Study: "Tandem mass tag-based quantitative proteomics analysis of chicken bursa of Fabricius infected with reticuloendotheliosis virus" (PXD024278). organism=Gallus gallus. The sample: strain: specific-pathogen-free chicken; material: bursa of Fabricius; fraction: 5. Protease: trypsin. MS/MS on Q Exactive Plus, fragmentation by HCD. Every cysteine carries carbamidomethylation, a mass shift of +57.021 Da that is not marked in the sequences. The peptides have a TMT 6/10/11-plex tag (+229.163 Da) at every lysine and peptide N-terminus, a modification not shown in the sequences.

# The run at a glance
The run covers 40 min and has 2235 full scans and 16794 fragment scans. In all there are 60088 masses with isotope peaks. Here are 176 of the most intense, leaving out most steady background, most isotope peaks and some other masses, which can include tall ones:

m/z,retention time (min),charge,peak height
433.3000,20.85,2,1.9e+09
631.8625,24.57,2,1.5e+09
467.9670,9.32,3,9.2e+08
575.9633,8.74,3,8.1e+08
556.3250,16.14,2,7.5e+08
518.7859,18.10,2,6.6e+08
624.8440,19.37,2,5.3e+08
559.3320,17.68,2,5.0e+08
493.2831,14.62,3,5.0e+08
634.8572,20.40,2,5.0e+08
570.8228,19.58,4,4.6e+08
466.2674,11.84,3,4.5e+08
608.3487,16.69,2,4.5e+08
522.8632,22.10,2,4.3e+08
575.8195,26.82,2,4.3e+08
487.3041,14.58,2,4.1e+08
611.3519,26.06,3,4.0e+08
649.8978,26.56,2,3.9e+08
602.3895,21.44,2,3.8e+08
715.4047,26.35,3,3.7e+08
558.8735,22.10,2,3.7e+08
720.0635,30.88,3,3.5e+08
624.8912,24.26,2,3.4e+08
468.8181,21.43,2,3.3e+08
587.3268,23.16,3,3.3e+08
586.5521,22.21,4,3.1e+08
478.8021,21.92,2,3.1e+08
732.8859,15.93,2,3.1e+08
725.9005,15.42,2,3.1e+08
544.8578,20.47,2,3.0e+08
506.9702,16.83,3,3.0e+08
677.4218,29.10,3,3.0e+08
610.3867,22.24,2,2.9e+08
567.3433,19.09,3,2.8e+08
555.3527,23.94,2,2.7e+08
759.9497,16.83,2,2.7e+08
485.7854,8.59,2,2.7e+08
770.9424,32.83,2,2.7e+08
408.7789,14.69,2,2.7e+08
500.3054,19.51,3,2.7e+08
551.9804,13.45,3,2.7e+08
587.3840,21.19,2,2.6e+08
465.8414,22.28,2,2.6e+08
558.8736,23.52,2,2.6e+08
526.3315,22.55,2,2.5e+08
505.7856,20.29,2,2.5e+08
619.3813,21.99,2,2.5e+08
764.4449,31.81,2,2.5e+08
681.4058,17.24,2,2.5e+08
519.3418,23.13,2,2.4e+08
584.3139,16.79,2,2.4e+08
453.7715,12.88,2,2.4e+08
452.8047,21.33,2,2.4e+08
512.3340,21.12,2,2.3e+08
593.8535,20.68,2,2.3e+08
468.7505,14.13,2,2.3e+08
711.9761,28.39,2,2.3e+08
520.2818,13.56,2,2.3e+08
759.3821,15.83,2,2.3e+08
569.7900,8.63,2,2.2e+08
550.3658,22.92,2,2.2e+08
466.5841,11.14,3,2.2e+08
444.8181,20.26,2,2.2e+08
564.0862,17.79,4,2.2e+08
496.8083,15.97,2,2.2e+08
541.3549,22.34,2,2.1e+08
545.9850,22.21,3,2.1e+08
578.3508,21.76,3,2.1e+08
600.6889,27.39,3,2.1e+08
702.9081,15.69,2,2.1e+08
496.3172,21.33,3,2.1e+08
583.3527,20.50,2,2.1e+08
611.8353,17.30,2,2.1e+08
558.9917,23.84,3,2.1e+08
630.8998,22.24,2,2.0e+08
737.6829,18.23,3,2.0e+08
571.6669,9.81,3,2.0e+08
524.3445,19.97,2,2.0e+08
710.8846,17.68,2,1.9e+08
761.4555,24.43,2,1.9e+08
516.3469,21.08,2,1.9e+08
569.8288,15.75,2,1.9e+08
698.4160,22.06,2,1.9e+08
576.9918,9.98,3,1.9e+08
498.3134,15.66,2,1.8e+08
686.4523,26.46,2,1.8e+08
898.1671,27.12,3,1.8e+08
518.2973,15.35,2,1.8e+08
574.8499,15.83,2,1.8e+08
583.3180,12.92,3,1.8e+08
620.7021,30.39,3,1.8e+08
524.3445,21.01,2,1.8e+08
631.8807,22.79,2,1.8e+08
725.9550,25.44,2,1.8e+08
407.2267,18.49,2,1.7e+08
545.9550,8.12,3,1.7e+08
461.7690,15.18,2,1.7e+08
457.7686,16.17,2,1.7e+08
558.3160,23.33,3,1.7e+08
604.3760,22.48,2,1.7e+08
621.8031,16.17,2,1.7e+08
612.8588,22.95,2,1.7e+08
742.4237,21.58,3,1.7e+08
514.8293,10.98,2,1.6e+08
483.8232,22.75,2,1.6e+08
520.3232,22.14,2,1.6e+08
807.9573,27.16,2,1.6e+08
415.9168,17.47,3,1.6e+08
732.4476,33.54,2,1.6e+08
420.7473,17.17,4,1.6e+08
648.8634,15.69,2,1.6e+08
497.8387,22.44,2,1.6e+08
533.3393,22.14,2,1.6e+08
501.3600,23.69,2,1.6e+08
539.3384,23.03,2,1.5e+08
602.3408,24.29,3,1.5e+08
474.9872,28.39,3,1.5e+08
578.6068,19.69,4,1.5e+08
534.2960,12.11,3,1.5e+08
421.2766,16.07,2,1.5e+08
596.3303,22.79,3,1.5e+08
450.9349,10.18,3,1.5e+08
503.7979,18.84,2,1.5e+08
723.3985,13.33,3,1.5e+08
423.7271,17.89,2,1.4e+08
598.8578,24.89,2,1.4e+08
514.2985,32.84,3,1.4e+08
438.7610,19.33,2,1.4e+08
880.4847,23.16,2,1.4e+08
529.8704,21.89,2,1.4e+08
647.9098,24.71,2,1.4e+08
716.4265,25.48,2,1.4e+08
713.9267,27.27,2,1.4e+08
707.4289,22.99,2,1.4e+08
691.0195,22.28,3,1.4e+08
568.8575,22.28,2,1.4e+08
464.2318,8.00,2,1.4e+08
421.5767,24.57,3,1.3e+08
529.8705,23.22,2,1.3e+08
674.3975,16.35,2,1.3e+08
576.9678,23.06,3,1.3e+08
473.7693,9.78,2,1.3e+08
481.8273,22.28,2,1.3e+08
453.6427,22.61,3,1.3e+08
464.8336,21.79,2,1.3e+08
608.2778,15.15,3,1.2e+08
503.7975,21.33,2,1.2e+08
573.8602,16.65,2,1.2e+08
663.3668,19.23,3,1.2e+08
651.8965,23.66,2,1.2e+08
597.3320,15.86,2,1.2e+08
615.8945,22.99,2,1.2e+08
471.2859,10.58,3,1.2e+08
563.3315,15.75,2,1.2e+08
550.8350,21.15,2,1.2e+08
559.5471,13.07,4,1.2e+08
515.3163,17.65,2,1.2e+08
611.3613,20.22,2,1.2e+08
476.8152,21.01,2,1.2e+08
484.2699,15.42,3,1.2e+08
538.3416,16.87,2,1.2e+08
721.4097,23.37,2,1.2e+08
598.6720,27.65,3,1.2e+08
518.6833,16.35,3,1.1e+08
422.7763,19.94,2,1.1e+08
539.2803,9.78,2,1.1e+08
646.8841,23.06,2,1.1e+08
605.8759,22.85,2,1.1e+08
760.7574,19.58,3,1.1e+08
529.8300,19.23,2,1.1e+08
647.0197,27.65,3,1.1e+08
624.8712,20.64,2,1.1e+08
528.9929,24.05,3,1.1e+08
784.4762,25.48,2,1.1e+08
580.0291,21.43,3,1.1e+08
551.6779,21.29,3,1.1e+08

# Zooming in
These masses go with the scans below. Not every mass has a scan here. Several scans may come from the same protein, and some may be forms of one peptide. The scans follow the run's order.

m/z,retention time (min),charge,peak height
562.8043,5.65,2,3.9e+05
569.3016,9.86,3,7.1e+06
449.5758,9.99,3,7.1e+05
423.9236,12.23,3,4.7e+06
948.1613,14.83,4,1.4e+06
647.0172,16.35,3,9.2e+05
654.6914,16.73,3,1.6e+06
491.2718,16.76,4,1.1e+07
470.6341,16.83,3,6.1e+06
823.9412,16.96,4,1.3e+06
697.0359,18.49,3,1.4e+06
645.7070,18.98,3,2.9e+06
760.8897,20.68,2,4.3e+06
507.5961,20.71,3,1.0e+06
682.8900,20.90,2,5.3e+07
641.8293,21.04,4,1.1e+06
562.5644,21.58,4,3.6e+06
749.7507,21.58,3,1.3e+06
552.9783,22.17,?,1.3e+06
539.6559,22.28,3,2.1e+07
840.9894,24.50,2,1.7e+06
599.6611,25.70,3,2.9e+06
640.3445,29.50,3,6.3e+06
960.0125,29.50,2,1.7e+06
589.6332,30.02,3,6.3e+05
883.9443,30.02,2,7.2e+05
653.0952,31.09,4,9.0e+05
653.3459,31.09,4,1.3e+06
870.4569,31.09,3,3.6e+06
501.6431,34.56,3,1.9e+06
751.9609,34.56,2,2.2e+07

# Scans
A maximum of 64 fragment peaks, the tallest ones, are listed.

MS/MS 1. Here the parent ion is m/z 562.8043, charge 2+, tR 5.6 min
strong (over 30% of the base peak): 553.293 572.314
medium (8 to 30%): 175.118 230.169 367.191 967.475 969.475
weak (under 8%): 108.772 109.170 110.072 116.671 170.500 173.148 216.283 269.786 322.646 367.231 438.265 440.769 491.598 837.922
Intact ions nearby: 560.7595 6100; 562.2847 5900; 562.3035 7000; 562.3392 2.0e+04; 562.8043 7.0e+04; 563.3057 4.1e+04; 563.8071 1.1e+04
Peak identities:
- y1, 175.118
- y5, 572.314
- b1, 367.231
- b2, 438.265
- b3, 553.293
- b5-H2O++, 367.191
- Imm-H, 110.072
- tag ion, 230.169
Rank 1: HADPTAQR, probability 90%
From: Septin 9 (SEPTIN9, A0A8V1ANI9)

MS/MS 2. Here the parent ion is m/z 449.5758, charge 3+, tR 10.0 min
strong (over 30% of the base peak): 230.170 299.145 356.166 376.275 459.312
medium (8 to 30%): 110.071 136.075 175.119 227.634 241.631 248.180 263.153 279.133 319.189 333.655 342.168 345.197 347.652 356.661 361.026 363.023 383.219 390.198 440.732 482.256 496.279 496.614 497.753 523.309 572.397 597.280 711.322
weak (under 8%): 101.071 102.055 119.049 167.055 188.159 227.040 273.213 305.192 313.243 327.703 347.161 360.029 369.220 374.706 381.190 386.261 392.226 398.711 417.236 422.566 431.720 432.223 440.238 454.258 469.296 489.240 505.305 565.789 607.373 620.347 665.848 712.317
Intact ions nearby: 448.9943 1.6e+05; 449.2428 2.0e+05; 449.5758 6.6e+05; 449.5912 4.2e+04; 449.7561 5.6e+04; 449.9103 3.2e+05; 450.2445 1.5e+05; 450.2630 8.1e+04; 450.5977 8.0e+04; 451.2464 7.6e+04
Peak identities:
- y1, 376.275
- y2, 523.309
- b1, 345.197
- b2, 482.256
- b2++, 241.631
- b3, 597.280
- b3++, 299.145
- b4, 711.322
- b4++, 356.166
- y2-CH4SO, 459.312
- y3-CH4SO, 572.397
- b4-H2O++, 347.161
- b4-NH3++, 347.652
- a2, 454.258
- Imm-H, 110.071
- tag ion, 230.170
Rank 1: DHDNLM(ox)K, probability 99%
From: Utrophin (UTRN, A0A8V0XEV5)

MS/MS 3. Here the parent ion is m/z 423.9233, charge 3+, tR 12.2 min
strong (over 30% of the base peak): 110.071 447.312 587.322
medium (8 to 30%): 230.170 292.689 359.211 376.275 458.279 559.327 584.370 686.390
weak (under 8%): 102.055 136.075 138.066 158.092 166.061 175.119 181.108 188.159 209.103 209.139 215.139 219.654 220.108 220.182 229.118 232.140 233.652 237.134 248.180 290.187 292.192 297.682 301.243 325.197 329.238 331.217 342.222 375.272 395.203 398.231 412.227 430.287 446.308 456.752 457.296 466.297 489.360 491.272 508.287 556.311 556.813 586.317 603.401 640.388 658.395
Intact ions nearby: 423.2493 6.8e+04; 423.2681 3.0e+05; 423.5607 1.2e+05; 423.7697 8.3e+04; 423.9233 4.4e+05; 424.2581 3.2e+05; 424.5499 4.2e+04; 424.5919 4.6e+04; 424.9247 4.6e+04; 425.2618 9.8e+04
Peak identities:
- y1, 376.275
- y2, 447.312
- y3, 584.370
- y3++, 292.689
- y4++, 342.222
- b1, 359.211
- b2, 458.279
- b3, 587.322
- b4, 686.390
- b5++, 412.227
- y5-NH3++, 398.231
- a1, 331.217
- a2, 430.287
- a3, 559.327
- a4, 658.395
- internal-HA-CO, 181.108
- internal-HA, 209.103
- internal-VH-CO, 209.139
- internal-VE, 229.118
- internal-VH, 237.134
- Imm-E, 102.055
- Imm-H, 110.071
- tag ion, 230.170
Rank 1: EVEVHAK, probability 99%
From: pre-rRNA 2'-O-ribose RNA methyltransferase FTSJ3 (FTSJ3, Q5ZKM1)

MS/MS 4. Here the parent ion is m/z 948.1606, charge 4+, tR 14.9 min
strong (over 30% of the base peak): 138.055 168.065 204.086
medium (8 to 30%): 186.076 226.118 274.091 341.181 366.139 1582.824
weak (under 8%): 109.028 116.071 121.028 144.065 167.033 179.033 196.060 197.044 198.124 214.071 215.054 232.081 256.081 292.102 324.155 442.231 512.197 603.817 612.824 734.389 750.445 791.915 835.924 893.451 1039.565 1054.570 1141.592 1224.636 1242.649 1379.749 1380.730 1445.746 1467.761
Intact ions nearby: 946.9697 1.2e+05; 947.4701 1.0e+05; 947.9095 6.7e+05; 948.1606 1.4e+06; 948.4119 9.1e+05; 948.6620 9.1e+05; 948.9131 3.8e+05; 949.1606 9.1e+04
Peak identities: nothing assigned
Rank 1: unidentified

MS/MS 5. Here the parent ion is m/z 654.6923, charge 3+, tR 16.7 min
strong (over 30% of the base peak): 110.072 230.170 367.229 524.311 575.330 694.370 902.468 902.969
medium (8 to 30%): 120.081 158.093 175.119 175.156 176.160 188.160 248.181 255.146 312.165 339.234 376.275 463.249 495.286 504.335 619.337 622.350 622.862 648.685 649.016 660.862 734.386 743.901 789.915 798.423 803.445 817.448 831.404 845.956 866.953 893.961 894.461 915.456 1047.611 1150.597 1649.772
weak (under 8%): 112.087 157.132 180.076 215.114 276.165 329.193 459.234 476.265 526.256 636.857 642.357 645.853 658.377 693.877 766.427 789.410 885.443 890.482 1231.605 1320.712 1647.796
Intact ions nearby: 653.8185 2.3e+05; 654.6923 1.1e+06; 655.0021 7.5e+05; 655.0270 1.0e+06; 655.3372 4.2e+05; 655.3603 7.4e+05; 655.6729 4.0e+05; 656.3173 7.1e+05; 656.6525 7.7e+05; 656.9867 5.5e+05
Peak identities:
- y1, 175.119
- y3, 329.193
- y4, 476.265
- y5, 575.330
- y7, 1047.611
- y7++, 524.311
- y10, 1320.712
- y10++, 660.862
- y11++, 734.386
- y12++, 798.423
- b1, 367.229
- b2, 495.286
- b3, 642.357
- b6, 915.456
- b7++, 636.857
- b8++, 694.370
- b9++, 743.901
- b10++, 817.448
- b11++, 845.956
- b12++, 894.461
- y1-NH3, 158.093
- y2-NH3, 255.146
- y3-NH3, 312.165
- y4-NH3, 459.234
- y12-H2O++, 789.410
- y12-NH3++, 789.915
- a1, 339.234
- p-H2O+++, 648.685
- p-NH3+++, 649.016
- Imm-H, 110.072
- Imm-R-NH3, 112.087
- Imm-F, 120.081
- tag ion, 230.170
Rank 1: HQFGTDKDVFGPR, probability 99%
From: SR-related CTD associated factor 4 (SCAF4, A0A8V0YB20)

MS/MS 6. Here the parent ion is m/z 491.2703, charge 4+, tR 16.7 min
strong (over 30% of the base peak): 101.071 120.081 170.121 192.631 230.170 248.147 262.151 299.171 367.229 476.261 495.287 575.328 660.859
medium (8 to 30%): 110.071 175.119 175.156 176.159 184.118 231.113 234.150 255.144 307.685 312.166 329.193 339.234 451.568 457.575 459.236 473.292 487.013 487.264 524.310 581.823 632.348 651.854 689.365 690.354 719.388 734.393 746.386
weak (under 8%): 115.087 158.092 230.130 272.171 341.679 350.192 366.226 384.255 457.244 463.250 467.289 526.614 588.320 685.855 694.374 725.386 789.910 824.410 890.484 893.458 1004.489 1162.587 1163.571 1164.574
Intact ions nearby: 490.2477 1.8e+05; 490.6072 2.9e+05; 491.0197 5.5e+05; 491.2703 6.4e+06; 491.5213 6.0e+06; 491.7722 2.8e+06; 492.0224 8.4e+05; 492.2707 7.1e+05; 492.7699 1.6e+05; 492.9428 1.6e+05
Same neutral mass as scan 5, in a different charge state and at about the same time. Recurring here: that scan's b8++, y1, y3, y4, y5, y7++, y10++ and y11++.
Peak identities:
- y1, 175.119
- y2, 272.171
- y3, 329.193
- y4, 476.261
- y5, 575.328
- y6, 690.354
- y7++, 524.310
- y8++, 581.823
- y9++, 632.348
- y10++, 660.859
- y11++, 734.393
- b1, 367.229
- b1++, 184.118
- b2, 495.287
- b2++, 248.147
- b4++, 350.192
- b8++, 694.374
- b8+++, 463.250
- y1-NH3, 158.092
- y2-NH3, 255.144
- y3-NH3, 312.166
- y4-NH3, 459.236
- y10-H2O++, 651.854
- y11-H2O++, 725.386
- y12-NH3++, 789.910
- b4-NH3++, 341.679
- b8-NH3++, 685.855
- a1, 339.234
- a2, 467.289
- p-NH3++++, 487.013
- internal-DK, 473.292
- internal-DKD, 588.320
- internal-TDKD, 689.365
- Imm-Q, 101.071
- Imm-H, 110.071
- Imm-F, 120.081
- tag ion, 230.170
- p-NH3++++ 13C, 487.264
Rank 1: HQFGTDKDVFGPR, probability 99%
From: SR-related CTD associated factor 4 (SCAF4, A0A8V0YB20)

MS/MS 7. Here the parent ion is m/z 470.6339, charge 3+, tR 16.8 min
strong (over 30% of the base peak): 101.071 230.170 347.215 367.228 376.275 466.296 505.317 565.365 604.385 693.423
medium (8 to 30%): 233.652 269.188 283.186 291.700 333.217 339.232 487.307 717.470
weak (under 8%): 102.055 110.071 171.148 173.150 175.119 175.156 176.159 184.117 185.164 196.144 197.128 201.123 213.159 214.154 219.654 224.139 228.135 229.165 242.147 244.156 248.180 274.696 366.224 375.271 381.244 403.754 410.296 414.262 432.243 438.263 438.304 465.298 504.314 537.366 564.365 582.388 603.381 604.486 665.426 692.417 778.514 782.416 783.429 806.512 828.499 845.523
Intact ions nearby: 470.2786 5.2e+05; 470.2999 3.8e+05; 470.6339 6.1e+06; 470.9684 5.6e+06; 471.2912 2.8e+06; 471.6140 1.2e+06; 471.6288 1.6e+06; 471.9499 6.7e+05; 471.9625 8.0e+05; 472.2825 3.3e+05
Peak identities:
- y1, 376.275
- y2, 505.317
- y3, 604.385
- y4, 717.470
- y5, 845.523
- b1, 367.228
- b1++, 184.117
- b2, 466.296
- b2++, 233.652
- b3, 565.365
- b3++, 283.186
- b4, 693.423
- b4++, 347.215
- b5, 806.512
- b5++, 403.754
- y2-H2O, 487.307
- y2-H2O++, 244.156
- y5-NH3, 828.499
- y5-H2O++, 414.262
- a1, 339.232
- a2, 438.304
- a3, 537.366
- a4, 665.426
- a5, 778.514
- internal-IV-CO, 185.164
- internal-IV, 213.159
- internal-QI-CO, 214.154
- internal-VQ, 228.135
- internal-QI, 242.147
- Imm-Q, 101.071
- Imm-E, 102.055
- Imm-H, 110.071
- tag ion, 230.170
Rank 1: HVVQIVEK, probability 99%
From: SR-related CTD associated factor 4 (SCAF4, A0A8V0YB20)

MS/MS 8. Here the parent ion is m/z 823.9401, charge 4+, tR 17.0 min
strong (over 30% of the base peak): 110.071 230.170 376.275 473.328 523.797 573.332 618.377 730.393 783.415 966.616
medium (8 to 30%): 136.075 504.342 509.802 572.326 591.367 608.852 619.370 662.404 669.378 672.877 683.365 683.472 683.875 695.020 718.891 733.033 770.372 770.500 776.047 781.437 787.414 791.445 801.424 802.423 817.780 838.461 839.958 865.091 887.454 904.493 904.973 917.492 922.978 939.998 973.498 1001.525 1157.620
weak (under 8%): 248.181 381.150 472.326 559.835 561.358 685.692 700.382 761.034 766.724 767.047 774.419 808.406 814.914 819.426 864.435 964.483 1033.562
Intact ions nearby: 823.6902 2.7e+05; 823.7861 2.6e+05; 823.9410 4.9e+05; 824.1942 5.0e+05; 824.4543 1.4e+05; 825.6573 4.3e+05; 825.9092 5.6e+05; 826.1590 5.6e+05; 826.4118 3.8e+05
Peak identities:
- y1, 376.275
- y2, 473.328
- y4, 683.472
- y5, 770.500
- y7, 966.616
- b5++, 523.797
- b6++, 573.332
- b7++, 608.852
- b8++, 672.877
- b9++, 730.393
- b11++, 787.414
- b13++, 887.454
- b14++, 922.978
- b15++, 973.498
- b16+++, 695.020
- b17+++, 733.033
- b18+++, 776.047
- b19+++, 808.406
- b15-H2O++, 964.483
- p-NH3++++, 819.426
- internal-HNE, 381.150
- Imm-H, 110.071
- tag ion, 230.170
Rank 1: KSENEVAQN(deam)GGAEATHNEPVSPIPK isolated at M+1, probability 90%
From: SR-related CTD associated factor 4 (SCAF4, A0A8V0YB20)

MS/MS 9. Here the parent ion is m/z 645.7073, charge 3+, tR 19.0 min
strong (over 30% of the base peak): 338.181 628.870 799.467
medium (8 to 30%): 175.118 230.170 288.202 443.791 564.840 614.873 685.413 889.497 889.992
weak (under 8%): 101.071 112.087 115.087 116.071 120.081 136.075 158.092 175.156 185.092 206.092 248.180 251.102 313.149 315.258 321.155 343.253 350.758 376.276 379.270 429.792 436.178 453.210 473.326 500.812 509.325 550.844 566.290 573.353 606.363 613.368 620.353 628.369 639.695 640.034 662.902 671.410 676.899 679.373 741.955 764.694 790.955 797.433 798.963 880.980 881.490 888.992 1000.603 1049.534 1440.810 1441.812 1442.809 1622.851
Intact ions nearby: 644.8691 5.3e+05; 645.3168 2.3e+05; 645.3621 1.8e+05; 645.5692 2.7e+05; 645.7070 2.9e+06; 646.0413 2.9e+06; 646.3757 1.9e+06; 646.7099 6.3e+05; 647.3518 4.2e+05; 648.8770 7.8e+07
Peak identities:
- y1, 175.118
- y2, 338.181
- y3, 453.210
- y4, 566.290
- y5, 679.373
- y8, 1049.534
- b1, 343.253
- b2++, 350.758
- b3++, 379.270
- b4++, 443.791
- b5++, 500.812
- b6++, 564.840
- b7++, 628.870
- b8++, 685.413
- b9++, 741.955
- b10++, 799.467
- y1-NH3, 158.092
- y2-NH3, 321.155
- y3-NH3, 436.178
- b7-NH3++, 620.353
- b8-NH3++, 676.899
- b10-NH3++, 790.955
- a1, 315.258
- p-H2O+++, 639.695
- p-NH3+++, 640.034
- Imm-Q, 101.071
- Imm-R-NH3, 112.087
- Imm-Y, 136.075
- tag ion, 230.170
Rank 1: LKGENQQLIDYR, probability 99%
From: Utrophin (UTRN, A0A8V0XEV5)

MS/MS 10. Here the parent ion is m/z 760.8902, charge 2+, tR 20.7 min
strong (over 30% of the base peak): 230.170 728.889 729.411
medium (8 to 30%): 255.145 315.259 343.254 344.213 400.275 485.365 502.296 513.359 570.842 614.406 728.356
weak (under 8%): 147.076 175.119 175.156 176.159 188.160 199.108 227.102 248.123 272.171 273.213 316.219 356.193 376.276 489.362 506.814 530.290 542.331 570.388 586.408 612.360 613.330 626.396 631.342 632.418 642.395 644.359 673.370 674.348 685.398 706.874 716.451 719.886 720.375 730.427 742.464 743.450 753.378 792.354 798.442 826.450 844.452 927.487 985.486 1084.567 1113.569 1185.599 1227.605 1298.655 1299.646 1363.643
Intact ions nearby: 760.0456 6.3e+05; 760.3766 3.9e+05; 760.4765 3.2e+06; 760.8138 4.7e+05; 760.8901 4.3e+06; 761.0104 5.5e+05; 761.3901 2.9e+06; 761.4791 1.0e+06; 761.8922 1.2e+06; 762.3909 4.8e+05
Peak identities:
- y1, 175.119
- y2, 272.171
- y6, 642.395
- y8, 844.452
- b1, 344.213
- b2, 530.290
- b4, 792.354
- y2-NH3, 255.145
- y3-NH3, 356.193
- y9-CH4SO, 927.487
- y10-CH4SO, 1113.569
- b3-CH4SO, 613.330
- b4-CH4SO, 728.356
- b8-CH4SO, 1084.567
- a1, 316.219
- a2, 502.296
- p-CH4SO++, 728.889
- tag ion, 230.170
Rank 1: NWM(ox)N(deam)SLGVTPR, probability 85%
From: Lymphocyte cytosolic protein 1 (LCP1, A0A8V0XLM7)

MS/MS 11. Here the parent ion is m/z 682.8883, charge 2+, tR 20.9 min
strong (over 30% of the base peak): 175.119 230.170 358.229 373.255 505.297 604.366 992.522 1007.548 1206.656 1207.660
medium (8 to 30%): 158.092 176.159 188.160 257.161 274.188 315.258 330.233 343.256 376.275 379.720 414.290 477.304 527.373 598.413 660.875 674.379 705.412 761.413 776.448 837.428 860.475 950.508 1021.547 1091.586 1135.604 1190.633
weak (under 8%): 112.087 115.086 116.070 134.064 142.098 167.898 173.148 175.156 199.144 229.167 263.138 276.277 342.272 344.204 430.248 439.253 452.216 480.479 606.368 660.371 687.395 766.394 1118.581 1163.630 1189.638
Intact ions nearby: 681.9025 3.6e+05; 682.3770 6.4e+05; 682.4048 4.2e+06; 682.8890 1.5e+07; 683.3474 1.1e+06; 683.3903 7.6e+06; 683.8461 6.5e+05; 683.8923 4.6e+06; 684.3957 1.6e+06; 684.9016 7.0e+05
Peak identities:
- y1, 175.119
- y2, 274.188
- y3, 373.255
- y6, 660.371
- y7, 761.413
- y8, 860.475
- y9, 1007.548
- b1, 358.229
- b2, 505.297
- b3, 604.366
- b4, 705.412
- b5, 776.448
- b7, 992.522
- b8, 1091.586
- y1-NH3, 158.092
- y2-NH3, 257.161
- b4-H2O, 687.395
- a1, 330.233
- a2, 477.304
- p-NH3++, 674.379
- internal-VV, 199.144
- Imm-R-NH3, 112.087
- tag ion, 230.170
Rank 1: QFVTATDVVR, probability 99%
From: Lymphocyte cytosolic protein 1 (LCP1, A0A8V0XLM7)

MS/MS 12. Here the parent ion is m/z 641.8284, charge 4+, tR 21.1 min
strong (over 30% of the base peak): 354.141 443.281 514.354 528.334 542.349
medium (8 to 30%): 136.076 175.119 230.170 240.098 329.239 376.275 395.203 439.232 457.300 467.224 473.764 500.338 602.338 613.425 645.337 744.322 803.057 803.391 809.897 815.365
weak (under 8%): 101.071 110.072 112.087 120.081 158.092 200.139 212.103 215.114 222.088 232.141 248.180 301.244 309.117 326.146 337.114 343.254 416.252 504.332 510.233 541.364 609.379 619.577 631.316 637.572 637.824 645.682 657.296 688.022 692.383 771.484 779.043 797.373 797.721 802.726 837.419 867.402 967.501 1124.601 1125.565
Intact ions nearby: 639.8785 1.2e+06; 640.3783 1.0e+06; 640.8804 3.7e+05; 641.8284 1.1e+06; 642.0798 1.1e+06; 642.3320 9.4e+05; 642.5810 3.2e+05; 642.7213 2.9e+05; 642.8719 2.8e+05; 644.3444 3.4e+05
Peak identities:
- y1, 175.119
- y5, 631.316
- y13++, 809.897
- y14++, 867.402
- b3++, 416.252
- b4++, 473.764
- b12++, 967.501
- b12+++, 645.337
- b13+++, 688.022
- y1-NH3, 158.092
- b8-NH3++, 692.383
- p-NH3++++, 637.572
- Imm-Q, 101.071
- Imm-R-NH3, 112.087
- tag ion, 230.170
- p-NH3++++ 13C, 637.824
Rank 1: EKDDVQRAECMLQQAER, probability 45%
From: Lymphocyte cytosolic protein 1 (LCP1, A0A8V0XLM7), if the peptide is right

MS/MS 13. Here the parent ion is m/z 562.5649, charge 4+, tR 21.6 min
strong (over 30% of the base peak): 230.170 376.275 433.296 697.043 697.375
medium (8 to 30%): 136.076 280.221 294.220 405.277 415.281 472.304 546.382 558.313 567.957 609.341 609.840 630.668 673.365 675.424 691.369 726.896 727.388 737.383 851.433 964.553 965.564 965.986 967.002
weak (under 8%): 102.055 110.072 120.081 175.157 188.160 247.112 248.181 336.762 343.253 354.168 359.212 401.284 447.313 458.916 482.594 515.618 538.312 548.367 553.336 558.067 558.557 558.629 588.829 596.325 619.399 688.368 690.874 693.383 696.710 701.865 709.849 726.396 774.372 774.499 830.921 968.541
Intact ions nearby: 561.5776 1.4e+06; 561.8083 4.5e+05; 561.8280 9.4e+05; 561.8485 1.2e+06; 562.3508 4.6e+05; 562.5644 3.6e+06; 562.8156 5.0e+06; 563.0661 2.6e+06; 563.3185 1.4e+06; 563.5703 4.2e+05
Peak identities: nothing assigned
Rank 1: unidentified

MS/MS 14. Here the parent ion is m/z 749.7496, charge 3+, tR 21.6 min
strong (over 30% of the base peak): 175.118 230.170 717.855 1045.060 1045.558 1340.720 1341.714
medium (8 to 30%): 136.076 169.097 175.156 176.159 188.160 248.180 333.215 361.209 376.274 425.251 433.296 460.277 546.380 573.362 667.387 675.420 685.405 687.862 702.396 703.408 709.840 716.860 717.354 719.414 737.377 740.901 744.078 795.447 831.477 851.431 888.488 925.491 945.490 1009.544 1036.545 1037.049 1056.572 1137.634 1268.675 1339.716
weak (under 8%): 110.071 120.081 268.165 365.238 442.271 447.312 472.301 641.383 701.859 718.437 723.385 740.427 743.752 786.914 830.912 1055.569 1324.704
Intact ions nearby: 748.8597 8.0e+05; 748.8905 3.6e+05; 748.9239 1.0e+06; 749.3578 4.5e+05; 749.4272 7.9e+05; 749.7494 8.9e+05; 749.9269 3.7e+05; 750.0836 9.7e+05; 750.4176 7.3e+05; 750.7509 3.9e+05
Peak identities: nothing assigned
Rank 1: unidentified

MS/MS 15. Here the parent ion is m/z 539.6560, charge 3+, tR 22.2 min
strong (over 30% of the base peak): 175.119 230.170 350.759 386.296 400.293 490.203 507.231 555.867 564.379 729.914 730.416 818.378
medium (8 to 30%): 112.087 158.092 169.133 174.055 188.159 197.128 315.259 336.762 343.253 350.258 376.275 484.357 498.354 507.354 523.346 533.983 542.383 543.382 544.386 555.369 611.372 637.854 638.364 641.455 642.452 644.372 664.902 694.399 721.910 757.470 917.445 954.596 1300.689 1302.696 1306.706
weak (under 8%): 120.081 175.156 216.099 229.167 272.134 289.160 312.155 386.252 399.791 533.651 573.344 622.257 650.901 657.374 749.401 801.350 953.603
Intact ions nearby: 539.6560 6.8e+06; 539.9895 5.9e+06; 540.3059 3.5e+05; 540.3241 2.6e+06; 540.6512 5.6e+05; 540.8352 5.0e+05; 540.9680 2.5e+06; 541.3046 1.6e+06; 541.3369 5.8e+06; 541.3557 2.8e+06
Peak identities:
- y1, 175.119
- y2, 289.160
- y3, 507.231
- y4, 622.257
- y6, 818.378
- y7, 917.445
- y8++, 637.854
- b1, 343.253
- b2++, 350.759
- b3++, 400.293
- b5++, 498.354
- b6++, 555.867
- b7++, 664.902
- y1-NH3, 158.092
- y2-NH3, 272.134
- y3-NH3, 490.203
- y6-NH3, 801.350
- a1, 315.259
- p-H2O+++, 533.651
- p-NH3+++, 533.983
- internal-VP-CO, 169.133
- internal-VP, 197.128
- internal-PVD, 312.155
- Imm-R-NH3, 112.087
- tag ion, 230.170
Rank 1: IKVPVDW(diox)NR, probability 90%
From: Lymphocyte cytosolic protein 1 (LCP1, A0A8V0XLM7)

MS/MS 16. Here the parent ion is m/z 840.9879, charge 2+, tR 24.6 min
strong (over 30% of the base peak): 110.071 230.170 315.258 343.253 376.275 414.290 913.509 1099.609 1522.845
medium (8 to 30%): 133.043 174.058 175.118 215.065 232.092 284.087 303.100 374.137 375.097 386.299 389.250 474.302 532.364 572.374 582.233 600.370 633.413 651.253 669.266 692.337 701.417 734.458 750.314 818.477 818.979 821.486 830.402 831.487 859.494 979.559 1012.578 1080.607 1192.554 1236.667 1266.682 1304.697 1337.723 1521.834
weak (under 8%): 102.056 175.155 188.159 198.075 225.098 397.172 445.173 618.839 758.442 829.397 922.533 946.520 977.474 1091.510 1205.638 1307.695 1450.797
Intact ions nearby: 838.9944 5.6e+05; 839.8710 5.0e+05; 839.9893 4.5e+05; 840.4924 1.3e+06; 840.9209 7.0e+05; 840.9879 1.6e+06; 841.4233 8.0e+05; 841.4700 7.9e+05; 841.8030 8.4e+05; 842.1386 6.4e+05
Peak identities:
- y1, 376.275
- y3, 532.364
- y4, 633.413
- y5, 734.458
- y6, 821.486
- y7, 922.533
- y8, 979.559
- y9, 1080.607
- y10, 1266.682
- y11, 1337.723
- b1, 343.253
- b2, 414.290
- b3, 600.370
- b4, 701.417
- b5, 758.442
- b6, 859.494
- b7, 946.520
- b10, 1205.638
- b11, 1304.697
- a1, 315.258
- a2, 386.299
- a3, 572.374
- p-H2O++, 831.487
- tag ion, 230.170
Rank 1: LAWTGTSTTGVK isolated at M+1, probability 99%
From: Activator of 90 kDa heat shock protein ATPase homolog 1 (AHSA1, E1C123)

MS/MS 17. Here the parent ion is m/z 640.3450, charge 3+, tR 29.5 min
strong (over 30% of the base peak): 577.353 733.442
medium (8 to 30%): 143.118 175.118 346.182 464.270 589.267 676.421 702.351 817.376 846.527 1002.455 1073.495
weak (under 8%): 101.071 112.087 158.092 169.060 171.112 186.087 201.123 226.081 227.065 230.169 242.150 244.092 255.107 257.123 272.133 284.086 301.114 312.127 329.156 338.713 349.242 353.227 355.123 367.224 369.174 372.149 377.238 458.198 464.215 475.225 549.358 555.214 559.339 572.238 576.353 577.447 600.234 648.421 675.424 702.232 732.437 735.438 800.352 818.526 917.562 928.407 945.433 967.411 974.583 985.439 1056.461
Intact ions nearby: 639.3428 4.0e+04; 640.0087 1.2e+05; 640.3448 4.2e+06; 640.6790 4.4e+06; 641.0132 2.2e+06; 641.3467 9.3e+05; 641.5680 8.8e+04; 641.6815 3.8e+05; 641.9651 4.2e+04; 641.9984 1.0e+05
Peak identities:
- y1, 175.118
- y3, 346.182
- y4, 475.225
- y5, 589.267
- y6, 702.351
- y7, 817.376
- y8, 945.433
- y9, 1002.455
- y10, 1073.495
- b1, 377.238
- b2, 464.270
- b3, 577.353
- b4, 676.421
- b5, 733.442
- b6, 846.527
- b7, 917.562
- b8, 974.583
- y1-NH3, 158.092
- y2-NH3, 272.133
- y3-NH3, 329.156
- y4-NH3, 458.198
- y5-NH3, 572.238
- y7-NH3, 800.352
- y8-NH3, 928.407
- y8-H2O++, 464.215
- y9-NH3, 985.439
- y10-NH3, 1056.461
- b3-H2O, 559.339
- a1, 349.242
- a3, 549.358
- a4, 648.421
- a6, 818.526
- internal-GI-CO, 143.118
- internal-GI, 171.112
- internal-GQ, 186.087
- internal-SL, 201.123
- internal-GIA, 242.150
- internal-QD, 244.092
- internal-AGQ, 257.123
- internal-GQD, 301.114
- internal-AGQD, 372.149
- Imm-Q, 101.071
- Imm-R-NH3, 112.087
- tag ion, 230.169
Rank 1: FSLVGIAGQDLNEGNR, probability 99%
From: Lymphocyte cytosolic protein 1 (LCP1, A0A8V0XLM7)

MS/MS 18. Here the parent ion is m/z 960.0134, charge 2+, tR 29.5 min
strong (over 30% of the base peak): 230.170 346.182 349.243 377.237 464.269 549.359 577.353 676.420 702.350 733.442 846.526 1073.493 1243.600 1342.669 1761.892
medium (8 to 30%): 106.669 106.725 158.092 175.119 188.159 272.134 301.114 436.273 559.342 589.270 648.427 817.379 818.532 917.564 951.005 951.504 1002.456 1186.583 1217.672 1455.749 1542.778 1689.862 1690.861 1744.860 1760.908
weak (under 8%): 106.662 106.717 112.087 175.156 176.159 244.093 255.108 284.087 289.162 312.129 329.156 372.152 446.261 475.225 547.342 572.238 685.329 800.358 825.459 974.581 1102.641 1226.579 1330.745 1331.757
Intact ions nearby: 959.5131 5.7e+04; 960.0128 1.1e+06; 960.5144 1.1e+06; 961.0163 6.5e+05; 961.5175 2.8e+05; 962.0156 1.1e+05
The same neutral mass as scan 17, in a different charge state and at about the same time. The peaks in common include that scan's y1, y3, y4, y5, y6, y7, y9 and y10.
Peak identities:
- y1, 175.119
- y2, 289.162
- y3, 346.182
- y4, 475.225
- y5, 589.270
- y6, 702.350
- y7, 817.379
- y9, 1002.456
- y10, 1073.493
- y11, 1186.583
- y12, 1243.600
- y13, 1342.669
- y14, 1455.749
- y15, 1542.778
- b1, 377.237
- b2, 464.269
- b3, 577.353
- b4, 676.420
- b5, 733.442
- b6, 846.526
- b7, 917.564
- b8, 974.581
- b9, 1102.641
- b10, 1217.672
- b11, 1330.745
- y1-NH3, 158.092
- y2-NH3, 272.134
- y3-NH3, 329.156
- y5-NH3, 572.238
- y6-NH3, 685.329
- y7-NH3, 800.358
- y12-NH3, 1226.579
- b2-H2O, 446.261
- b3-H2O, 559.342
- a1, 349.243
- a2, 436.273
- a3, 549.359
- a4, 648.427
- a6, 818.532
- p-H2O++, 951.005
- p-NH3++, 951.504
- internal-QD, 244.093
- internal-GQD, 301.114
- internal-AGQD, 372.152
- Imm-R-NH3, 112.087
- tag ion, 230.170
- b11 13C, 1331.757
Rank 1: FSLVGIAGQDLNEGNR, probability 99%
From: Lymphocyte cytosolic protein 1 (LCP1, A0A8V0XLM7)

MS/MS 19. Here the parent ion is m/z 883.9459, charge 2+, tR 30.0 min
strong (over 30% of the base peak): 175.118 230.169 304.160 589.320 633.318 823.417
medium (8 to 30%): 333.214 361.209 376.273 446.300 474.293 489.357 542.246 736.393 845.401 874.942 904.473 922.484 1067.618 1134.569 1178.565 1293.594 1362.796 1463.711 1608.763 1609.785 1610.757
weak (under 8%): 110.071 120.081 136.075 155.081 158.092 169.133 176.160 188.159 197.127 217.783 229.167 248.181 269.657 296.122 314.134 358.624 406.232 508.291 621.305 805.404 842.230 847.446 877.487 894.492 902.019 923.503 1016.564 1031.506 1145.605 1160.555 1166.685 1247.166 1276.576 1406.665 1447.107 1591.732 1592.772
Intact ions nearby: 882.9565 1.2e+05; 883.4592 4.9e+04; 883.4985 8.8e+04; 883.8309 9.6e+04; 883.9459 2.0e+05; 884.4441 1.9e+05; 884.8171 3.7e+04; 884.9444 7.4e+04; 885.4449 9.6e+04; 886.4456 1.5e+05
Peak identities:
- y1, 175.118
- y2, 304.160
- y5, 633.318
- y7, 845.401
- y9, 1031.506
- y10, 1178.565
- y11, 1293.594
- y12, 1406.665
- b1, 361.209
- b2, 474.293
- b3, 589.320
- b4, 736.393
- b5, 823.417
- b6, 922.484
- b8, 1134.569
- b11, 1463.711
- b12, 1592.772
- y1-NH3, 158.092
- y10-H2O, 1160.555
- y11-NH3, 1276.576
- b5-H2O, 805.404
- b6-H2O, 904.473
- a1, 333.214
- a2, 446.300
- a6, 894.492
- p-H2O++, 874.942
- internal-VP-CO, 169.133
- internal-VP, 197.127
- internal-PDT-H2O, 296.122
- internal-PDT, 314.134
- internal-PDTID, 542.246
- Imm-F, 120.081
- tag ion, 230.169
Rank 1: MIN(deam)FSVPDTIDER, probability 99%
From: Lymphocyte cytosolic protein 1 (LCP1, A0A8V0XLM7)

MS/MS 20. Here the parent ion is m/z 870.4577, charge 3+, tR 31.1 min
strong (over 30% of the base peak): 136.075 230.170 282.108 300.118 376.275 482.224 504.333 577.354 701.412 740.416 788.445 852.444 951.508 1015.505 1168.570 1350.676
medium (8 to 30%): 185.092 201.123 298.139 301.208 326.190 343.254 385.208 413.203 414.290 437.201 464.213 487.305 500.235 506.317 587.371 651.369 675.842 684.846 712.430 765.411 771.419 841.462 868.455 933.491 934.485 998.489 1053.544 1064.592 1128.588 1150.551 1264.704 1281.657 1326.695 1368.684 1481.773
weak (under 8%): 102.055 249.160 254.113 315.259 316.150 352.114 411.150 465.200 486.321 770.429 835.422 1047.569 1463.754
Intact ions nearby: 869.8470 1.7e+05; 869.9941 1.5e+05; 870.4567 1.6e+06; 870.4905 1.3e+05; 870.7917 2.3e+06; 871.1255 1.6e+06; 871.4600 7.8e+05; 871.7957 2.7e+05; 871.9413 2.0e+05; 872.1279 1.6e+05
Peak identities:
- y1, 376.275
- y2, 504.333
- y3, 651.369
- y3++, 326.190
- y4, 765.411
- y5, 852.444
- y6, 1015.505
- y7, 1128.588
- b1, 343.254
- b2, 506.317
- b3, 577.354
- b4, 740.416
- b7, 1053.544
- b8, 1168.570
- b9, 1281.657
- b10, 1368.684
- b11, 1481.773
- y2-H2O, 486.321
- y2-NH3, 487.305
- y3-CH4SO, 587.371
- y4-CH4SO, 701.412
- y5-CH4SO, 788.445
- y5-NH3, 835.422
- y6-CH4SO, 951.508
- y7-CH4SO, 1064.592
- y9-CH4SO, 1264.704
- b8-H2O, 1150.551
- b10-H2O, 1350.676
- b11-H2O, 1463.754
- a1, 315.259
- internal-PS, 185.092
- internal-IS, 201.123
- internal-PSD-H2O, 282.108
- internal-SDI-H2O, 298.139
- internal-PSD, 300.118
- internal-SDI, 316.150
- internal-PSDI, 413.203
- internal-PSDIS, 500.235
- Imm-E, 102.055
- Imm-Y, 136.075
- tag ion, 230.170
Rank 1: LYAYEPSDISLLYSNM(ox)QK, probability 99%
From: Anterior gradient 2, protein disulphide isomerase family member (AGR2, E1C937)

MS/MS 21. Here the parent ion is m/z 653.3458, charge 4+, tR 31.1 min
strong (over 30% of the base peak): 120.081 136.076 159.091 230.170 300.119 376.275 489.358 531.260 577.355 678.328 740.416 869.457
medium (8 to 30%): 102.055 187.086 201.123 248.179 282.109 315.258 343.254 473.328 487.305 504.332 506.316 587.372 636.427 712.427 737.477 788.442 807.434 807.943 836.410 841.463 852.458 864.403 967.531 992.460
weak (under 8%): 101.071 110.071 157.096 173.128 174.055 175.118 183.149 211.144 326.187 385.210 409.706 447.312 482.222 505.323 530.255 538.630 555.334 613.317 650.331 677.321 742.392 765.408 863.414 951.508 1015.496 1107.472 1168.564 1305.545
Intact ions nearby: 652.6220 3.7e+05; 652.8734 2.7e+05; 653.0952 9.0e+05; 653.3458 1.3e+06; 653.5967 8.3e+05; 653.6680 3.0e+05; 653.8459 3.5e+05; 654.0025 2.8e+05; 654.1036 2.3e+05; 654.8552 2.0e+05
Peak identities:
- y1, 376.275
- y2, 504.332
- y3++, 326.187
- y4, 765.408
- y6, 1015.496
- b1, 343.254
- b2, 506.316
- b3, 577.355
- b4, 740.416
- b5, 869.457
- b8, 1168.564
- y2-NH3, 487.305
- y3-CH4SO, 587.372
- y5-CH4SO, 788.442
- y6-CH4SO, 951.508
- a1, 315.258
- a5, 841.463
- internal-PSD-H2O, 282.109
- internal-PSD, 300.119
- internal-PSDISL, 613.317
- Imm-Q, 101.071
- Imm-E, 102.055
- Imm-Y, 136.076
- tag ion, 230.170
Rank 1: LYAYEPSDISLLYSNM(ox)QK isolated at M+1, probability 99%
From: Anterior gradient 2, protein disulphide isomerase family member (AGR2, E1C937)

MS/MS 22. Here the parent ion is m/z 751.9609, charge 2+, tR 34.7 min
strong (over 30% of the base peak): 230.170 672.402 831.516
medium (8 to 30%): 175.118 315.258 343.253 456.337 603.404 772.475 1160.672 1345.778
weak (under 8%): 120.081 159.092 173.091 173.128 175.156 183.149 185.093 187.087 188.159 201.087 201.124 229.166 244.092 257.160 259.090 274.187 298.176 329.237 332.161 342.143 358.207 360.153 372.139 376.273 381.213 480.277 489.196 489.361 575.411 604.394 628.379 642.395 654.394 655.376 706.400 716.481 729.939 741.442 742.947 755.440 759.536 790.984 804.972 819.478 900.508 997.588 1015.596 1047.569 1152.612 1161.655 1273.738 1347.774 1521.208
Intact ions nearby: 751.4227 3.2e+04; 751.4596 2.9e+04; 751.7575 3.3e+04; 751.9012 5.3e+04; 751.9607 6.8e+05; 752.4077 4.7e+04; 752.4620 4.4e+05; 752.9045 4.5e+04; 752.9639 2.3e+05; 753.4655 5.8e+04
Peak identities:
- y1, 175.118
- y2, 274.187
- y6, 672.402
- y8, 900.508
- y9, 1047.569
- y10, 1160.672
- b1, 343.253
- b2, 456.337
- b3, 603.404
- b4, 716.481
- b5, 831.516
- b7, 1015.596
- y2-NH3, 257.160
- y3-NH3, 358.207
- y6-H2O, 654.394
- y6-NH3, 655.376
- b7-H2O, 997.588
- a1, 315.258
- a3, 575.411
- p-H2O++, 742.947
- internal-SL-CO, 173.128
- internal-PS, 185.093
- internal-SL, 201.124
- internal-PSL, 298.176
- Imm-F, 120.081
- tag ion, 230.170
Rank 1: ILFIDPSLTVR, probability 99%
From: Anterior gradient 2, protein disulphide isomerase family member (AGR2, E1C937)

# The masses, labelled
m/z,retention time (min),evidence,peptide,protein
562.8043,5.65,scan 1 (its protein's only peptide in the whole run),HADPTAQR,SEPTIN9 (rests on one peptide)
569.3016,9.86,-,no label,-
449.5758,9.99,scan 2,DHDNLM(ox)K,UTRN
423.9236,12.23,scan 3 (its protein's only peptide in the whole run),EVEVHAK,FTSJ3 (rests on one peptide)
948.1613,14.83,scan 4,no label,-
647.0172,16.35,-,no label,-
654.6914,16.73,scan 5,HQFGTDKDVFGPR,SCAF4
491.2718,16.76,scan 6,HQFGTDKDVFGPR,SCAF4
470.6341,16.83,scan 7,HVVQIVEK,SCAF4
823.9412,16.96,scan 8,KSENEVAQN(deam)GGAEATHNEPVSPIPK isolated at M+1,SCAF4
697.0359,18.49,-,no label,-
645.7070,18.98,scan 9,LKGENQQLIDYR,UTRN
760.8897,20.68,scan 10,NWM(ox)N(deam)SLGVTPR,LCP1
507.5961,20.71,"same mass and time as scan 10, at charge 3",NWM(ox)N(deam)SLGVTPR,LCP1
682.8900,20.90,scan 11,QFVTATDVVR,LCP1
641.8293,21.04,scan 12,EKDDVQRAECMLQQAER (only a guess),"LCP1, if the peptide is right"
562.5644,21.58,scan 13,no label,-
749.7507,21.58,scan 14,no label,-
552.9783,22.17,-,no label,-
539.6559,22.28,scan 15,IKVPVDW(diox)NR,LCP1
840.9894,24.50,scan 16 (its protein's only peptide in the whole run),LAWTGTSTTGVK isolated at M+1,AHSA1 (rests on one peptide)
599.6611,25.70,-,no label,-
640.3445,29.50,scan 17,FSLVGIAGQDLNEGNR,LCP1
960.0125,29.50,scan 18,FSLVGIAGQDLNEGNR,LCP1
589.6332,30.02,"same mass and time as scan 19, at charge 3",MIN(deam)FSVPDTIDER,LCP1
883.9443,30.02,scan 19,MIN(deam)FSVPDTIDER,LCP1
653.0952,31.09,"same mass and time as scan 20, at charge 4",LYAYEPSDISLLYSNM(ox)QK,AGR2
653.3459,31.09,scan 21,LYAYEPSDISLLYSNM(ox)QK isolated at M+1,AGR2
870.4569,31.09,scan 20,LYAYEPSDISLLYSNM(ox)QK,AGR2
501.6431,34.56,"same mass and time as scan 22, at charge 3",ILFIDPSLTVR,AGR2
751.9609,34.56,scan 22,ILFIDPSLTVR,AGR2

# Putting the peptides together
- Scans 2 and 9: 2 peptides of Utrophin (UTRN, A0A8V0XEV5). These scans cover residues 1864-1870 and 2124-2135 of its 3476 residues.
- Scans 5, 6, 7 and 8: 3 peptides of SR-related CTD associated factor 4 (SCAF4, A0A8V0YB20). These scans cover residues 49-56, 82-94 and 631-655 of its 1099 residues.
- Scans 10, 11, 15, 17, 18 and 19: 5 peptides of Lymphocyte cytosolic protein 1 (LCP1, A0A8V0XLM7). These scans cover residues 202-214, 384-393, 438-448, 469-477 and 509-524 of its 663 residues. Scan 12 may belong here too.
- Scans 20, 21 and 22: 2 peptides of Anterior gradient 2, protein disulphide isomerase family member (AGR2, E1C937). These scans cover residues 125-135 and 146-163 of its 172 residues.